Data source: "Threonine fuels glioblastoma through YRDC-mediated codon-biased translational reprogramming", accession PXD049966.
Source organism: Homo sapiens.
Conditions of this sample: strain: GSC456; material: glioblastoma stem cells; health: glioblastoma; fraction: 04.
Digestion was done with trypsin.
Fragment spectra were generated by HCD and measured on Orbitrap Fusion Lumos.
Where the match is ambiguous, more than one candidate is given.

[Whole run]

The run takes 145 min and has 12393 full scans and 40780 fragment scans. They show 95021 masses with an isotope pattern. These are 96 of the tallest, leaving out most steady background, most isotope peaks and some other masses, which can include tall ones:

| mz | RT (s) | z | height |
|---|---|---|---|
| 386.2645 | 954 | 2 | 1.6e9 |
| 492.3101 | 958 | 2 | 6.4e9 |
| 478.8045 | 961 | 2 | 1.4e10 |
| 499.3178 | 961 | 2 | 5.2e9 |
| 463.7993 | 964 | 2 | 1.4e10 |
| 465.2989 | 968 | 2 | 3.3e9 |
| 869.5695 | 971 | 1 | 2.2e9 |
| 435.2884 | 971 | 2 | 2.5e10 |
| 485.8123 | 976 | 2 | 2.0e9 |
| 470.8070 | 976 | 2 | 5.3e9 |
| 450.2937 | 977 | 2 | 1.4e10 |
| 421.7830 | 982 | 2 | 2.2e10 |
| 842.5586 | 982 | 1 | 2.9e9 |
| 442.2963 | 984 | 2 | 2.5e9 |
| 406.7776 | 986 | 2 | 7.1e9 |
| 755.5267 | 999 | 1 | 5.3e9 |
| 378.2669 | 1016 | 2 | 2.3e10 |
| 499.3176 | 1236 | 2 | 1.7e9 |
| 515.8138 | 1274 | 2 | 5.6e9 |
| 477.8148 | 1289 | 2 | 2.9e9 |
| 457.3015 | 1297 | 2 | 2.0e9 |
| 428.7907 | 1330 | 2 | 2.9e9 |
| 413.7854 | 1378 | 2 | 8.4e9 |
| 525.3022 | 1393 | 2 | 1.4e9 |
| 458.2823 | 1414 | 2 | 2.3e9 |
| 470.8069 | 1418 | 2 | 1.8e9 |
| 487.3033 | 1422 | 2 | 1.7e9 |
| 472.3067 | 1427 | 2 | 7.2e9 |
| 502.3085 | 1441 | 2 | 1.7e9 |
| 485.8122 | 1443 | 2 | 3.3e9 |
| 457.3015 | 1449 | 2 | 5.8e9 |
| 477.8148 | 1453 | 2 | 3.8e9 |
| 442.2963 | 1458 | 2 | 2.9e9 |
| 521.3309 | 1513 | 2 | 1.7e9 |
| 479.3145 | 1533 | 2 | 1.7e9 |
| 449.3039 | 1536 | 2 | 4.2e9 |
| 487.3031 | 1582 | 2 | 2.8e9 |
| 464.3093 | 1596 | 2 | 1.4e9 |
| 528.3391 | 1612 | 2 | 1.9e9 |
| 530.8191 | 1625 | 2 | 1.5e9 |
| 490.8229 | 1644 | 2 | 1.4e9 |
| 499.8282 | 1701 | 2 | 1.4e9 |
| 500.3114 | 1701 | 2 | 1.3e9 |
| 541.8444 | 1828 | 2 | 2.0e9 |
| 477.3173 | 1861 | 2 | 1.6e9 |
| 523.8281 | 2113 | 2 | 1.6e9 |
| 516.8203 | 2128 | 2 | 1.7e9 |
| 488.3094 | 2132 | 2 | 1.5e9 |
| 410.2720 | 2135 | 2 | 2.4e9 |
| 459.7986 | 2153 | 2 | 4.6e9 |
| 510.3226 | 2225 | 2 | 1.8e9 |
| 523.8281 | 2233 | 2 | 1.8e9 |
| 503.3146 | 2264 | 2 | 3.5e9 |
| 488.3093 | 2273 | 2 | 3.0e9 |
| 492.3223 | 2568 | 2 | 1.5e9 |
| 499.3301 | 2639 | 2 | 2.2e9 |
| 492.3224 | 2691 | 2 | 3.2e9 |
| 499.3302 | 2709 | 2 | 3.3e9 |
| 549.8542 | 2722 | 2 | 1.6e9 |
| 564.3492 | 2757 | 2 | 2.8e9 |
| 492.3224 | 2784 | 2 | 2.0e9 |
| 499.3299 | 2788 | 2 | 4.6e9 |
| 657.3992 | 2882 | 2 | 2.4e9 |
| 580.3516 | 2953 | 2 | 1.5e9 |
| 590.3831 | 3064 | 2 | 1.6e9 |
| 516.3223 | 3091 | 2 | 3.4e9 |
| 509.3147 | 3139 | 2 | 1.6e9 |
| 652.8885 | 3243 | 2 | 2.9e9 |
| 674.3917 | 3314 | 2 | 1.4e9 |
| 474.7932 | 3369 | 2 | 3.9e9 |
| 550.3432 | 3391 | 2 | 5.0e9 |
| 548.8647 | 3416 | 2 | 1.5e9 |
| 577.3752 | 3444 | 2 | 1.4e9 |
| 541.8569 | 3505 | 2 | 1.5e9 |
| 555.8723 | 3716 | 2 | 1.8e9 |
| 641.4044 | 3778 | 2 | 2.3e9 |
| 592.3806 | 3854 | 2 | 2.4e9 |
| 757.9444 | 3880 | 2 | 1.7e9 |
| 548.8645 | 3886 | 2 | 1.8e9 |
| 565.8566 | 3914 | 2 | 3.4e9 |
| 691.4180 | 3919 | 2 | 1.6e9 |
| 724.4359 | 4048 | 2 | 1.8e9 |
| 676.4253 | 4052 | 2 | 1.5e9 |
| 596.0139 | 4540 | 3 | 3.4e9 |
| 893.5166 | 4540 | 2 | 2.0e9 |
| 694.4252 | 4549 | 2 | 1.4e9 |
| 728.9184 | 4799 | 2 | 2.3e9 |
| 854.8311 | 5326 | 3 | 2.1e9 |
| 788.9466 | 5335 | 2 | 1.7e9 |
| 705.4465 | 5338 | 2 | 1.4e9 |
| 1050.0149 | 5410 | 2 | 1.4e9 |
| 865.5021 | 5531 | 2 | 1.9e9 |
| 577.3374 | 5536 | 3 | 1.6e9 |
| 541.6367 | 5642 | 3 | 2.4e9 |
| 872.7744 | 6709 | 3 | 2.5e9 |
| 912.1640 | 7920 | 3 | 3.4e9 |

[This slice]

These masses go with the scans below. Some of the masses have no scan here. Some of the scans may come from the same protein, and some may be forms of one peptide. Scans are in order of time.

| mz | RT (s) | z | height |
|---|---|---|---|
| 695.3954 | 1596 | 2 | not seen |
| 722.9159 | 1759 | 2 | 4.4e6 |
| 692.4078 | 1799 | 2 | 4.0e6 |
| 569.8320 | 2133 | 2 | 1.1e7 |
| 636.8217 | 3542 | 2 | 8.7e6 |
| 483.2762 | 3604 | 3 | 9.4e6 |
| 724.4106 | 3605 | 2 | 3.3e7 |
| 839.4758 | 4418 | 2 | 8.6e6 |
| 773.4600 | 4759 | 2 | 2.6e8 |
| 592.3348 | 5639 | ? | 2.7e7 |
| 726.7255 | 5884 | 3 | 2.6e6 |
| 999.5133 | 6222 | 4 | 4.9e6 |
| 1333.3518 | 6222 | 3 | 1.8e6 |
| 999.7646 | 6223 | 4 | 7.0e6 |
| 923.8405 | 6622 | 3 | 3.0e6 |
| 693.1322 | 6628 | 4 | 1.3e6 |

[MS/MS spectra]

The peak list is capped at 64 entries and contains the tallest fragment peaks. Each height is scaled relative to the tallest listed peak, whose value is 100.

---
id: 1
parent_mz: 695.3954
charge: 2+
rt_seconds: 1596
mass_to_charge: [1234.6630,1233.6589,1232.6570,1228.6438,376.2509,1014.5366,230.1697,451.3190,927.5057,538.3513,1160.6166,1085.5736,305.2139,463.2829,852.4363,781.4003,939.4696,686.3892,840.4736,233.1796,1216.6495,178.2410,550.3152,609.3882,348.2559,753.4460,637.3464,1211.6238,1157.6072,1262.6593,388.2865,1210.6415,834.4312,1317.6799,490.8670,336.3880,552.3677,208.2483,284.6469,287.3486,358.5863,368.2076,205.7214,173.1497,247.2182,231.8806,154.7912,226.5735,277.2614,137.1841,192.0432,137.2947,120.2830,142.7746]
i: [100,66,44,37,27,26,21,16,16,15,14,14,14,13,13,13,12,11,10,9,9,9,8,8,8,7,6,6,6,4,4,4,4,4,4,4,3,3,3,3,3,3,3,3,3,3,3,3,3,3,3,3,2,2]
Interpretation: [TMTpro]-ASSSGSASK[TMTpro] (prob. 0.99)
From: Microtubule-associated protein RP/EB family member 2 (MAPRE2, Q15555)
Annotated peaks: y1 = 451.32, y2 = 538.35, y3 = 609.39, y5 = 753.45, y6 = 840.47, y7 = 927.51, y8 = 1014.54, b1 = 376.25, b2 = 463.28, b3 = 550.32, b4 = 637.35, b6 = 781.40, b7 = 852.44, b8 = 939.47, b7-H2O = 834.43, a1 = 348.26, parent-H2O(2+) = 686.39, intact tag = 305.21

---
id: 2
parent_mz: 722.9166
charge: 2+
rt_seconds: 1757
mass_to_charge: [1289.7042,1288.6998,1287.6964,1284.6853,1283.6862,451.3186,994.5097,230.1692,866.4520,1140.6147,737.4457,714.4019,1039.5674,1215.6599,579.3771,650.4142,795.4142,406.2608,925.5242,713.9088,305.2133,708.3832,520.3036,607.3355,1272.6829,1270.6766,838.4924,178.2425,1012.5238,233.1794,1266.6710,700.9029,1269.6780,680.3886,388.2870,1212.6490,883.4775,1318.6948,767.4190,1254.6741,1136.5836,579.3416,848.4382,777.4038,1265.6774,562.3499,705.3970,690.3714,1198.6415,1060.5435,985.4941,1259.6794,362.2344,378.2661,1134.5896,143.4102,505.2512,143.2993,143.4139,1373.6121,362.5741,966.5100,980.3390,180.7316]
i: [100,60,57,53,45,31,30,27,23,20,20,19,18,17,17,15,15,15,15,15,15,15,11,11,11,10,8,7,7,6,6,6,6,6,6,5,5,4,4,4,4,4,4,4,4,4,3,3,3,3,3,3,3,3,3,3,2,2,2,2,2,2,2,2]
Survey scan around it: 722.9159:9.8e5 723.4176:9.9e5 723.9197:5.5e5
Interpretation: [TMTpro]-TNSTSAQK[TMTpro] (prob. 0.99)
From: IQCJ-SCHIP1 readthrough transcript protein (IQCJ-SCHIP1, B3KU38) (or a close relative)
Annotated peaks: y1 = 451.32, y2 = 579.38, y3 = 650.41, y4 = 737.45, y5 = 838.49, y6 = 925.52, y7 = 1039.57, b1 = 406.26, b2 = 520.30, b3 = 607.34, b4 = 708.38, b5 = 795.41, b6 = 866.45, b7 = 994.51, y2-NH3 = 562.35, b4-H2O = 690.37, b5-H2O = 777.40, b6-H2O = 848.44, a1 = 378.27, a3 = 579.34, a4 = 680.39, a5 = 767.42, a7 = 966.51, parent-H2O(2+) = 713.91, parent-NH3(2+) = 714.40, intact tag = 305.21

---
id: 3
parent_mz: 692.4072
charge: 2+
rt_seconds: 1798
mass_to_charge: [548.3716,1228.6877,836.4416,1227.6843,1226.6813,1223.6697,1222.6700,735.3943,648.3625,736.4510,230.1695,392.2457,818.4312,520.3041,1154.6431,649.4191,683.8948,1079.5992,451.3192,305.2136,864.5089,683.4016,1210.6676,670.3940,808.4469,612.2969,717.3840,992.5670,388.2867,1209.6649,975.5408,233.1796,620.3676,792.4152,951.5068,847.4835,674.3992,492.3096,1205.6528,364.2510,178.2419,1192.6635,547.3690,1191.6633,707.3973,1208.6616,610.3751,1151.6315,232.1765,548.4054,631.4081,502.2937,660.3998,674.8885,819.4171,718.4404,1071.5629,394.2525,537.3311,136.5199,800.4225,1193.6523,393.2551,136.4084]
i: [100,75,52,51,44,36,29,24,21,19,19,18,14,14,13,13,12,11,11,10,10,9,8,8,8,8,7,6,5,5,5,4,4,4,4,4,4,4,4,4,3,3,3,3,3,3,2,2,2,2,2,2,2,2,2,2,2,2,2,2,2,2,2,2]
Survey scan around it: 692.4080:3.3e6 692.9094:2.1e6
Interpretation: [TMTpro]-SQQSTPK[TMTpro] (prob. 0.99)
From: Bromodomain adjacent to zinc finger domain protein 1A (BAZ1A, Q9NRL2)
Annotated peaks: y1 = 451.32, y2 = 548.37, y3 = 649.42, y4 = 736.45, y5 = 864.51, y6 = 992.57, b1 = 392.25, b2 = 520.30, b3 = 648.36, b4 = 735.39, b5 = 836.44, y3-H2O = 631.41, y4-H2O = 718.44, y5-NH3 = 847.48, y6-NH3 = 975.54, b2-H2O = 502.29, b4-H2O = 717.38, b5-H2O = 818.43, b5-NH3 = 819.42, a1 = 364.25, a2 = 492.31, a3 = 620.37, a4 = 707.40, a5 = 808.45, parent-H2O(2+) = 683.40, parent-NH3(2+) = 683.89, intact tag = 305.21

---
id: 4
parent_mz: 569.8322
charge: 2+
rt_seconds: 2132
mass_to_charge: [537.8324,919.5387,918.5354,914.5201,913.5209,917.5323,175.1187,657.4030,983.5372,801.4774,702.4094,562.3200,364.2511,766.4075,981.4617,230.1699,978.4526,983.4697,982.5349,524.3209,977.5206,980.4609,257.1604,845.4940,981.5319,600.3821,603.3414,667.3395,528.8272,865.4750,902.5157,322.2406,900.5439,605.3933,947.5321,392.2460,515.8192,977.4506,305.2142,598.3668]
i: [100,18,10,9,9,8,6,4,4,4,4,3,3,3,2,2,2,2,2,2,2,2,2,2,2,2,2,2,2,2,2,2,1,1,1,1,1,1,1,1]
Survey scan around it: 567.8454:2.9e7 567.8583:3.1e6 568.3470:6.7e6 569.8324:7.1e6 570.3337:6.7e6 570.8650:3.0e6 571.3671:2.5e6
Interpretation: none found

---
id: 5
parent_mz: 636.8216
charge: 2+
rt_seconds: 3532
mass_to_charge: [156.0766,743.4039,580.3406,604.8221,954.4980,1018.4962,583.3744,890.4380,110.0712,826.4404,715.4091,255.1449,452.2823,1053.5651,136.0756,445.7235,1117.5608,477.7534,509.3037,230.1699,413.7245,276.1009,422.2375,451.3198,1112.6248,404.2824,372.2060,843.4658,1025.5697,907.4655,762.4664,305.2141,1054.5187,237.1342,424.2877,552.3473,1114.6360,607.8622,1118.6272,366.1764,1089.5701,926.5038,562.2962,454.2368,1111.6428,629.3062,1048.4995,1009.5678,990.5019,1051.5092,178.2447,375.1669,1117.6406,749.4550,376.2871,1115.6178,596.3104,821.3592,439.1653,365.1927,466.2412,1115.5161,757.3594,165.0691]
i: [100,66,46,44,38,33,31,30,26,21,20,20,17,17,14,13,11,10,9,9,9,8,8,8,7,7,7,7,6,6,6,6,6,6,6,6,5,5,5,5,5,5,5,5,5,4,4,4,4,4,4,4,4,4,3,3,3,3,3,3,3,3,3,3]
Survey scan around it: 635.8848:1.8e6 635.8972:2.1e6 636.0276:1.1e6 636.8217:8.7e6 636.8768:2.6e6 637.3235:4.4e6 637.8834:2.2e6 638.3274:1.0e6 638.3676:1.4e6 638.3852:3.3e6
Interpretation: [TMTpro]-FGAYM[Oxidation]QVH (prob. 0.99)
From: D-aminoacyl-tRNA deacylase 1 (DTD1, Q8TEA8)
Annotated peaks: y1 = 156.08, y2 = 255.14, y7 = 821.36, b1 = 452.28, b2 = 509.30, b3 = 580.34, b4 = 743.40, b5 = 890.44, b6 = 1018.50, b7 = 1117.56, y2-H2O = 237.13, y3-H2O = 365.19, y3-NH3 = 366.18, y4-CH4SO = 466.24, y5-CH4SO = 629.31, y7-CH4SO = 757.36, b5-CH4SO = 826.44, b6-CH4SO = 954.50, b7-CH4SO = 1053.57, a1 = 424.29, a3 = 552.35, a4 = 715.41, a6 = 990.50, a7 = 1089.57, parent-CH4SO(2+) = 604.82, internal M[Oxidation]Q = 276.10, internal M[Oxidation]QV = 375.17, internal YM[Oxidation]Q = 439.17, immonium H = 110.07, immonium Y = 136.08, intact tag = 305.21

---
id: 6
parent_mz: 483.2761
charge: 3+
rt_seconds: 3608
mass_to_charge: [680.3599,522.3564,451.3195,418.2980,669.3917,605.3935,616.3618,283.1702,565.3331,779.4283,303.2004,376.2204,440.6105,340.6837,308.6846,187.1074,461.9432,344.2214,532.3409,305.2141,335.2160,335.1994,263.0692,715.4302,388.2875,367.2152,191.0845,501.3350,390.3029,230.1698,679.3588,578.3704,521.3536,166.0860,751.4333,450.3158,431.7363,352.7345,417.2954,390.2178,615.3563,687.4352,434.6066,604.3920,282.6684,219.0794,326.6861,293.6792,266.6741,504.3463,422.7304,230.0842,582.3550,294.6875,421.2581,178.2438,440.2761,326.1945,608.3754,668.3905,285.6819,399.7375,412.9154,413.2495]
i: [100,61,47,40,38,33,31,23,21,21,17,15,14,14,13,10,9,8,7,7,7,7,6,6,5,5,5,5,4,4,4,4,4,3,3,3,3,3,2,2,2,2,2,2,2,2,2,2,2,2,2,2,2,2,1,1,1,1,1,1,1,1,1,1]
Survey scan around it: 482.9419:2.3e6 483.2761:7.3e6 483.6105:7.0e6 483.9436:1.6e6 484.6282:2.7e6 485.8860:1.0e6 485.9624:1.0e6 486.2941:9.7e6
Interpretation: [TMTpro]-LM[Oxidation]DVM[Oxidation]AK[TMTpro] (prob. 0.99)
From: Splicing factor 3A subunit 3 (SF3A3, Q12874)
Annotated peaks: y1 = 451.32, y2 = 522.36, y3 = 669.39, y3(2+) = 335.20, b1 = 418.30, b2 = 565.33, b3 = 680.36, b4 = 779.43, y2-H2O = 504.35, y3-CH4SO = 605.39, y3-CH4SO(2+) = 303.20, y3-NH3(2+) = 326.69, y4-NH3 = 751.43, y4-NH3(2+) = 376.22, b2-CH4SO = 501.34, b3-CH4SO = 616.36, b4-CH4SO = 715.43, a1 = 390.30, parent-CH4SO(3+) = 461.94, internal M[Oxidation]A-CO = 191.08, internal M[Oxidation]A = 219.08, internal M[Oxidation]D = 263.07, intact tag = 305.21

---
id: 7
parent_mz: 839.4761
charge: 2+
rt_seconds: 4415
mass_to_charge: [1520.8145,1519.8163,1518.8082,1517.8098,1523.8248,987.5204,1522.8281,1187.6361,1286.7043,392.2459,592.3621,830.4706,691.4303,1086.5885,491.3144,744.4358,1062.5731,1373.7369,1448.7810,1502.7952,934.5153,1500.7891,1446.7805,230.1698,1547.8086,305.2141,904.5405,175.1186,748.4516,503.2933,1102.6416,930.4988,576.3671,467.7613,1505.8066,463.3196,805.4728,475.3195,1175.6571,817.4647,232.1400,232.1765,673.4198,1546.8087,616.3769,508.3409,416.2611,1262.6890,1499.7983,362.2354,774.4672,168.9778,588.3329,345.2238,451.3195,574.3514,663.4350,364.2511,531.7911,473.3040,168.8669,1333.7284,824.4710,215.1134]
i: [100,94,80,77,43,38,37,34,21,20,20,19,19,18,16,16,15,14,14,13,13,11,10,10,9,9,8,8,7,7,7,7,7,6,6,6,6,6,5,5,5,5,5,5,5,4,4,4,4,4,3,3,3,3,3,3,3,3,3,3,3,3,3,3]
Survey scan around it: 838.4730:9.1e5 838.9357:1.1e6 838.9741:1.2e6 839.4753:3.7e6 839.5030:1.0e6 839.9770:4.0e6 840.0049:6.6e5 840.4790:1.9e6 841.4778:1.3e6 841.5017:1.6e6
Interpretation: [TMTpro]-SVTVGGEQISAIGR (prob. 0.99)
From: D-aminoacyl-tRNA deacylase 1 (DTD1, Q8TEA8)
Annotated peaks: y1 = 175.12, y2 = 232.14, y3 = 345.22, y4 = 416.26, y5 = 503.29, y6 = 616.38, y7 = 744.44, y9 = 930.50, y10 = 987.52, y11 = 1086.59, y12 = 1187.64, y13 = 1286.70, b1 = 392.25, b2 = 491.31, b3 = 592.36, b4 = 691.43, b5 = 748.45, b6 = 805.47, b7 = 934.52, b8 = 1062.57, b9 = 1175.66, b10 = 1262.69, b11 = 1333.73, y2-NH3 = 215.11, b2-H2O = 473.30, b3-H2O = 574.35, b4-H2O = 673.42, a1 = 364.25, a2 = 463.32, a4 = 663.44, parent-H2O(2+) = 830.47, intact tag = 305.21

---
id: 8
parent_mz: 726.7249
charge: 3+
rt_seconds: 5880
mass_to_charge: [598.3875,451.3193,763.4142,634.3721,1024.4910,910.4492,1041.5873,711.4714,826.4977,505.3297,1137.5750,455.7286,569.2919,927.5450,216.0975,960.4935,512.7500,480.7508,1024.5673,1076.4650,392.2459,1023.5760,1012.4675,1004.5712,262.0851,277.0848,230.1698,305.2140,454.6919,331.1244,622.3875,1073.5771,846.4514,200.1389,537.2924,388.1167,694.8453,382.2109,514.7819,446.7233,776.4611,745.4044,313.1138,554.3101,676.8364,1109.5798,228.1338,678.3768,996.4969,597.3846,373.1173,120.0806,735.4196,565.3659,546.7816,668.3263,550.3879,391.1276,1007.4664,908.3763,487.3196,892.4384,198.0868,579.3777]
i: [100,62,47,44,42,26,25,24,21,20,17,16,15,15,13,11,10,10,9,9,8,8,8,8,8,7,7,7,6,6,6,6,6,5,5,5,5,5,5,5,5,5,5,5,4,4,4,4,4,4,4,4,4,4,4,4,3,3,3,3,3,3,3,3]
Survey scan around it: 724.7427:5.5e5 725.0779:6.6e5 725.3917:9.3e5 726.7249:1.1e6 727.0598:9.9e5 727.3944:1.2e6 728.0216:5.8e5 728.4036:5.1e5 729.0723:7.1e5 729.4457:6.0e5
Interpretation: [TMTpro]-SLEEM[Oxidation]NINTDIFK[TMTpro] (prob. 0.99)
From: Isoform 4 of Inhibitor of nuclear factor kappa-B kinase-interacting protein (IKBIP, Q70UQ0-4)
Annotated peaks: y1 = 451.32, y2 = 598.39, y3 = 711.47, y4 = 826.50, y5 = 927.55, y6 = 1041.59, b1 = 392.25, b2 = 505.33, b3 = 634.37, b4 = 763.41, b5 = 910.45, b6 = 1024.49, b7 = 1137.58, y6-H2O = 1023.58, y6-NH3 = 1024.57, b2-H2O = 487.32, b4-H2O = 745.40, b5-CH4SO = 846.45, b5-H2O = 892.44, b6-CH4SO = 960.49, b6-NH3 = 1007.47, b7-CH4SO = 1073.58, a4 = 735.42, a6 = 996.50, a7 = 1109.58, internal NT-H2O = 198.09, internal NI-CO = 200.14, internal NT = 216.10, internal NI = 228.13, internal M[Oxidation]N = 262.09, internal EM[Oxidation] = 277.08, internal NTD-H2O = 313.11, internal NTD = 331.12, internal EM[Oxidation]N-H2O = 373.12, internal EM[Oxidation]N = 391.13, immonium F = 120.08, intact tag = 305.21

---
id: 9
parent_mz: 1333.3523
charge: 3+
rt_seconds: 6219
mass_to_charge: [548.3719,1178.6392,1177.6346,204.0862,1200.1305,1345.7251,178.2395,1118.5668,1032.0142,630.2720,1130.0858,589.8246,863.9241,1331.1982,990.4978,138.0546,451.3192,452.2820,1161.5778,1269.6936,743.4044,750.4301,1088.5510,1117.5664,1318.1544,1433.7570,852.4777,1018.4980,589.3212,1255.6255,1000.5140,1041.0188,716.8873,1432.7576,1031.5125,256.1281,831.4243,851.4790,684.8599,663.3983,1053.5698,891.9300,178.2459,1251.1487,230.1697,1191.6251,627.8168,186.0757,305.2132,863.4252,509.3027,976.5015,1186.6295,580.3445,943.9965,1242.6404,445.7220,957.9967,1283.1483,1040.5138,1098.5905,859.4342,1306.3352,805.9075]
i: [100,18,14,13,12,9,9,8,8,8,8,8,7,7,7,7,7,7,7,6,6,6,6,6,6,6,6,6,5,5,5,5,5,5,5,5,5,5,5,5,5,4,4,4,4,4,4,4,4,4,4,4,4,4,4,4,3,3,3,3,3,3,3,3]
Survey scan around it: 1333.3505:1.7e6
Interpretation: [TMTpro]-FGAYM[Oxidation]QVHIQN[Deamidated]DGPVTIELESPAPGTATSDPK[TMTpro] as its M+2 isotope (prob. 0.70); or [TMTpro]-FGAYM[Oxidation]QVHIQ[Deamidated]NDGPVTIELESPAPGTATSDPK[TMTpro] as its M+2 isotope (prob. 0.15); or [TMTpro]-FGAYM[Oxidation]QVHIQNDGPVTIELESPAPGTATSDPK[TMTpro] as its M+3 isotope (prob. 0.05)
From: D-aminoacyl-tRNA deacylase 1 (DTD1, Q8TEA8)
Annotated peaks for the first candidate: y1 = 451.32, y2 = 548.37, y3 = 663.40, y4 = 750.43, y5 = 851.48, y9 = 1177.63, y9(2+) = 589.32, y11 = 1345.73, y12 = 1432.76, y12(2+) = 716.89, b1 = 452.28, b2 = 509.30, b3 = 580.34, b4 = 743.40, b6 = 1018.50, b7 = 1117.57, b8(2+) = 627.82, b11(2+) = 805.91, b13(2+) = 891.93, b16(2+) = 1040.51, b18(2+) = 1161.58, y19-H2O(2+) = 1098.59, b7-CH4SO = 1053.57, b16-H2O(2+) = 1031.51, a6 = 990.50, internal SPA = 256.13, intact tag = 305.21, y9(2+)+i = 589.82, y5+i = 852.48, b16-H2O(2+)+i = 1032.01, b16(2+)+i = 1041.02, b7+i = 1118.57, y9+i = 1178.64, y12+i = 1433.76

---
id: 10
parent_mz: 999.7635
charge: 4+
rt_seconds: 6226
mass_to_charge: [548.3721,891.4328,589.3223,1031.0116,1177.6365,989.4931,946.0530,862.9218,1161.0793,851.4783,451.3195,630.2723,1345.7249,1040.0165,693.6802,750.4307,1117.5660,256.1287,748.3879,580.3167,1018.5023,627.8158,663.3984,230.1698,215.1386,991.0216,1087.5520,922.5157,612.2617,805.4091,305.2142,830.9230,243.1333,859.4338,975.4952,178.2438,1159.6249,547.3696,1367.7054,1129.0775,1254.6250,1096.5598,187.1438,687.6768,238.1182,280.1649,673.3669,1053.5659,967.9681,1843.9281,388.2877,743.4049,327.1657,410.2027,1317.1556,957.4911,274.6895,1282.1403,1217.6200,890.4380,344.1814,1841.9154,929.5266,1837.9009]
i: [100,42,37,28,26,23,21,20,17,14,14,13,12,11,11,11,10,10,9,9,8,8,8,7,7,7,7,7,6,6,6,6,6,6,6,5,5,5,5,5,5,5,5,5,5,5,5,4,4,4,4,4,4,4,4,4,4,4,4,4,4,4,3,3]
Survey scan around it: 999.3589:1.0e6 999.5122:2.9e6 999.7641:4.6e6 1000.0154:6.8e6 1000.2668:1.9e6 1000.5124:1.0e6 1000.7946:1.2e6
Interpretation: [TMTpro]-FGAYM[Oxidation]QVHIQNDGPVTIELESPAPGTATSDPK[TMTpro] as its M+1 isotope (prob. 0.99)
From: D-aminoacyl-tRNA deacylase 1 (DTD1, Q8TEA8)
Annotated peaks: y1 = 451.32, y2 = 548.37, y2(2+) = 274.69, y3 = 663.40, y4 = 750.43, y5 = 851.48, y6 = 922.52, y9 = 1177.64, y9(2+) = 589.32, y11 = 1345.72, y11(2+) = 673.37, b4 = 743.40, b5 = 890.44, b6 = 1018.50, b7 = 1117.57, b8 = 1254.63, b8(2+) = 627.82, b9 = 1367.71, b10(2+) = 748.39, b11(2+) = 805.41, b12(2+) = 862.92, b13(2+) = 891.43, b15(2+) = 989.49, b16(2+) = 1040.02, b17(2+) = 1096.56, b18(2+) = 1161.08, b19(2+) = 1217.62, b20(2+) = 1282.14, y9-H2O = 1159.62, y9-H2O(2+) = 580.32, b7-CH4SO = 1053.57, b16-H2O(2+) = 1031.01, b17-H2O(2+) = 1087.55, b21-NH3(2+) = 1317.16, internal TI-CO = 187.14, internal TI = 215.14, internal SPA-H2O = 238.12, internal IE = 243.13, internal SPA = 256.13, internal APGT = 327.17, internal TIE = 344.18, intact tag = 305.21

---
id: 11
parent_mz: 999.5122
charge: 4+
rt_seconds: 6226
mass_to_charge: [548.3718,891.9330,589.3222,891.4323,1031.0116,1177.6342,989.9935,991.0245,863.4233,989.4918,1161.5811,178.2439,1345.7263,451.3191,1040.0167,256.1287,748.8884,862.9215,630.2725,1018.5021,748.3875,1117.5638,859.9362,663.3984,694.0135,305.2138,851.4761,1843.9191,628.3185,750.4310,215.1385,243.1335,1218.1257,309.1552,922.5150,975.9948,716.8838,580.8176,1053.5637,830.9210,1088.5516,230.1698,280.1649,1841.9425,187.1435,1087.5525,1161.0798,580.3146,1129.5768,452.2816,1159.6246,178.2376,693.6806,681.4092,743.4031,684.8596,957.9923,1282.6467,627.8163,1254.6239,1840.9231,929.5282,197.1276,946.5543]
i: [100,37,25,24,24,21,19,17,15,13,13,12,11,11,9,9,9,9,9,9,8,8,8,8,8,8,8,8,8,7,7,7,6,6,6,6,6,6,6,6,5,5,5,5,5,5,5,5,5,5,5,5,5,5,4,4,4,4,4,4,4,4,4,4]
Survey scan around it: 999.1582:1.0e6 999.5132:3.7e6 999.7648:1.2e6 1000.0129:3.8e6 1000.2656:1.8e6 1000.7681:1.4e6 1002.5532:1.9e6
Relative to scan 5, the neutral mass is about 2722.39 Da heavier. The peaks in common include that scan's b1, b4, b6 and b7.
Interpretation: [TMTpro]-FGAYM[Oxidation]QVHIQNDGPVTIELESPAPGTATSDPK[TMTpro] (prob. 0.99)
From: D-aminoacyl-tRNA deacylase 1 (DTD1, Q8TEA8)
Annotated peaks: y1 = 451.32, y2 = 548.37, y3 = 663.40, y4 = 750.43, y5 = 851.48, y6 = 922.52, y9 = 1177.63, y9(2+) = 589.32, y11 = 1345.73, y12(2+) = 716.88, b1 = 452.28, b4 = 743.40, b6 = 1018.50, b7 = 1117.56, b8 = 1254.62, b8(2+) = 627.82, b10(2+) = 748.39, b12(2+) = 862.92, b13(2+) = 891.43, b15(2+) = 989.49, b16(2+) = 1040.02, b18(2+) = 1161.08, y9-H2O = 1159.62, y9-H2O(2+) = 580.31, b7-CH4SO = 1053.56, b16-H2O(2+) = 1031.01, b17-H2O(2+) = 1087.55, internal TI-CO = 187.14, internal PV = 197.13, internal TI = 215.14, internal IE = 243.13, internal SPA = 256.13, intact tag = 305.21, y9-H2O(2+)+i = 580.82, b10(2+)+i = 748.89, b12(2+)+i = 863.42, b13(2+)+i = 891.93, b15(2+)+i = 989.99, b18(2+)+i = 1161.58

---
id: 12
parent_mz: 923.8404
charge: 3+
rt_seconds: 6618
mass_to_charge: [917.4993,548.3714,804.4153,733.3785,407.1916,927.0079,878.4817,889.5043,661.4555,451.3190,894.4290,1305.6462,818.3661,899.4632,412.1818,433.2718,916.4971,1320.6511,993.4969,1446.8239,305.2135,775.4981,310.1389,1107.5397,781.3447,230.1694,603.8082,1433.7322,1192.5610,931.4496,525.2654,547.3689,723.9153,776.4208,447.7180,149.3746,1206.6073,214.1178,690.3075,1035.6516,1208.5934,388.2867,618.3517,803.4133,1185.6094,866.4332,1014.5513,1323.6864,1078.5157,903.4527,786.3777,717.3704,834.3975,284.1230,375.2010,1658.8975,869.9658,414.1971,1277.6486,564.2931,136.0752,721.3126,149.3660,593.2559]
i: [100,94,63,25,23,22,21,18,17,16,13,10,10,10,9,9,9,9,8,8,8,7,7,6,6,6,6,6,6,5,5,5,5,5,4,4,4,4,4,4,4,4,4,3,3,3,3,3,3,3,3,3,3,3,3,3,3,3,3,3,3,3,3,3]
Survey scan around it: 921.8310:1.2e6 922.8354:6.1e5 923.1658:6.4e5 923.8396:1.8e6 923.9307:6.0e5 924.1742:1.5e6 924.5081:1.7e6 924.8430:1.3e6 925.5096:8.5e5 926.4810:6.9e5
Interpretation: [TMTpro]-QGQDAIPPPDPGEQIFNLPK[TMTpro] (prob. 0.99)
From: Microtubule-associated protein RP/EB family member 2 (MAPRE2, Q15555)
Annotated peaks: y1 = 451.32, y2 = 548.37, y3 = 661.46, y4 = 775.50, y6 = 1035.65, y10 = 1446.82, y10(2+) = 723.92, y12 = 1658.90, y13(2+) = 878.48, y14(2+) = 927.01, b1 = 433.27, b3 = 618.35, b4 = 733.38, b5 = 804.42, b6 = 917.50, b7 = 1014.55, b10 = 1323.69, y13-NH3(2+) = 869.97, a5 = 776.42, a6 = 889.50, internal PGE = 284.12, internal PPD = 310.14, internal IFN = 375.20, internal PPPD = 407.19, internal PGEQ = 412.18, internal PGEQI = 525.27, internal PPDPGE = 593.26, intact tag = 305.21

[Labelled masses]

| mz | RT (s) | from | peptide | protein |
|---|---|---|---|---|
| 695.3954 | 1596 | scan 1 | [TMTpro]-ASSSGSASK[TMTpro] | MAPRE2 |
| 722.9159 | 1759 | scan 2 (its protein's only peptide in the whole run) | [TMTpro]-TNSTSAQK[TMTpro] | IQCJ-SCHIP1 (or a close relative) (rests on one peptide) |
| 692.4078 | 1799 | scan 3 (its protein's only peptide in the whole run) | [TMTpro]-SQQSTPK[TMTpro] | BAZ1A (rests on one peptide) |
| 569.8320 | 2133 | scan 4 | not assigned | - |
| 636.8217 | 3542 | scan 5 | [TMTpro]-FGAYM[Oxidation]QVH | DTD1 |
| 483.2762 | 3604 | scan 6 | [TMTpro]-LM[Oxidation]DVM[Oxidation]AK[TMTpro] | SF3A3 |
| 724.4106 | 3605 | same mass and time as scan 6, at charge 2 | [TMTpro]-LM[Oxidation]DVM[Oxidation]AK[TMTpro] | SF3A3 |
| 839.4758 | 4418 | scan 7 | [TMTpro]-SVTVGGEQISAIGR | DTD1 |
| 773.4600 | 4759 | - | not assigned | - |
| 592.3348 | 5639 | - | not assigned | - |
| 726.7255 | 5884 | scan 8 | [TMTpro]-SLEEM[Oxidation]NINTDIFK[TMTpro] | IKBIP |
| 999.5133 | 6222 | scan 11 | [TMTpro]-FGAYM[Oxidation]QVHIQNDGPVTIELESPAPGTATSDPK[TMTpro] | DTD1 |
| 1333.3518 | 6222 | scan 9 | [TMTpro]-FGAYM[Oxidation]QVHIQN[Deamidated]DGPVTIELESPAPGTATSDPK[TMTpro] as its M+2 isotope (uncertain) | DTD1 |
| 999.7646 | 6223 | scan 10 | [TMTpro]-FGAYM[Oxidation]QVHIQNDGPVTIELESPAPGTATSDPK[TMTpro] as its M+1 isotope | DTD1 |
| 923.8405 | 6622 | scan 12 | [TMTpro]-QGQDAIPPPDPGEQIFNLPK[TMTpro] | MAPRE2 |
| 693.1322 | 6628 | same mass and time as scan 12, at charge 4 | [TMTpro]-QGQDAIPPPDPGEQIFNLPK[TMTpro] | MAPRE2 |

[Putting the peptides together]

- Scans 1 and 12: 2 peptides of Microtubule-associated protein RP/EB family member 2 (MAPRE2, Q15555). These scans cover residues 174-193 and 227-235 of its 327 residues.
- Scans 5, 7, 9, 10 and 11: 3 peptides of D-aminoacyl-tRNA deacylase 1 (DTD1, Q8TEA8). These scans cover residues 12-25 and 127-158 of its 209 residues.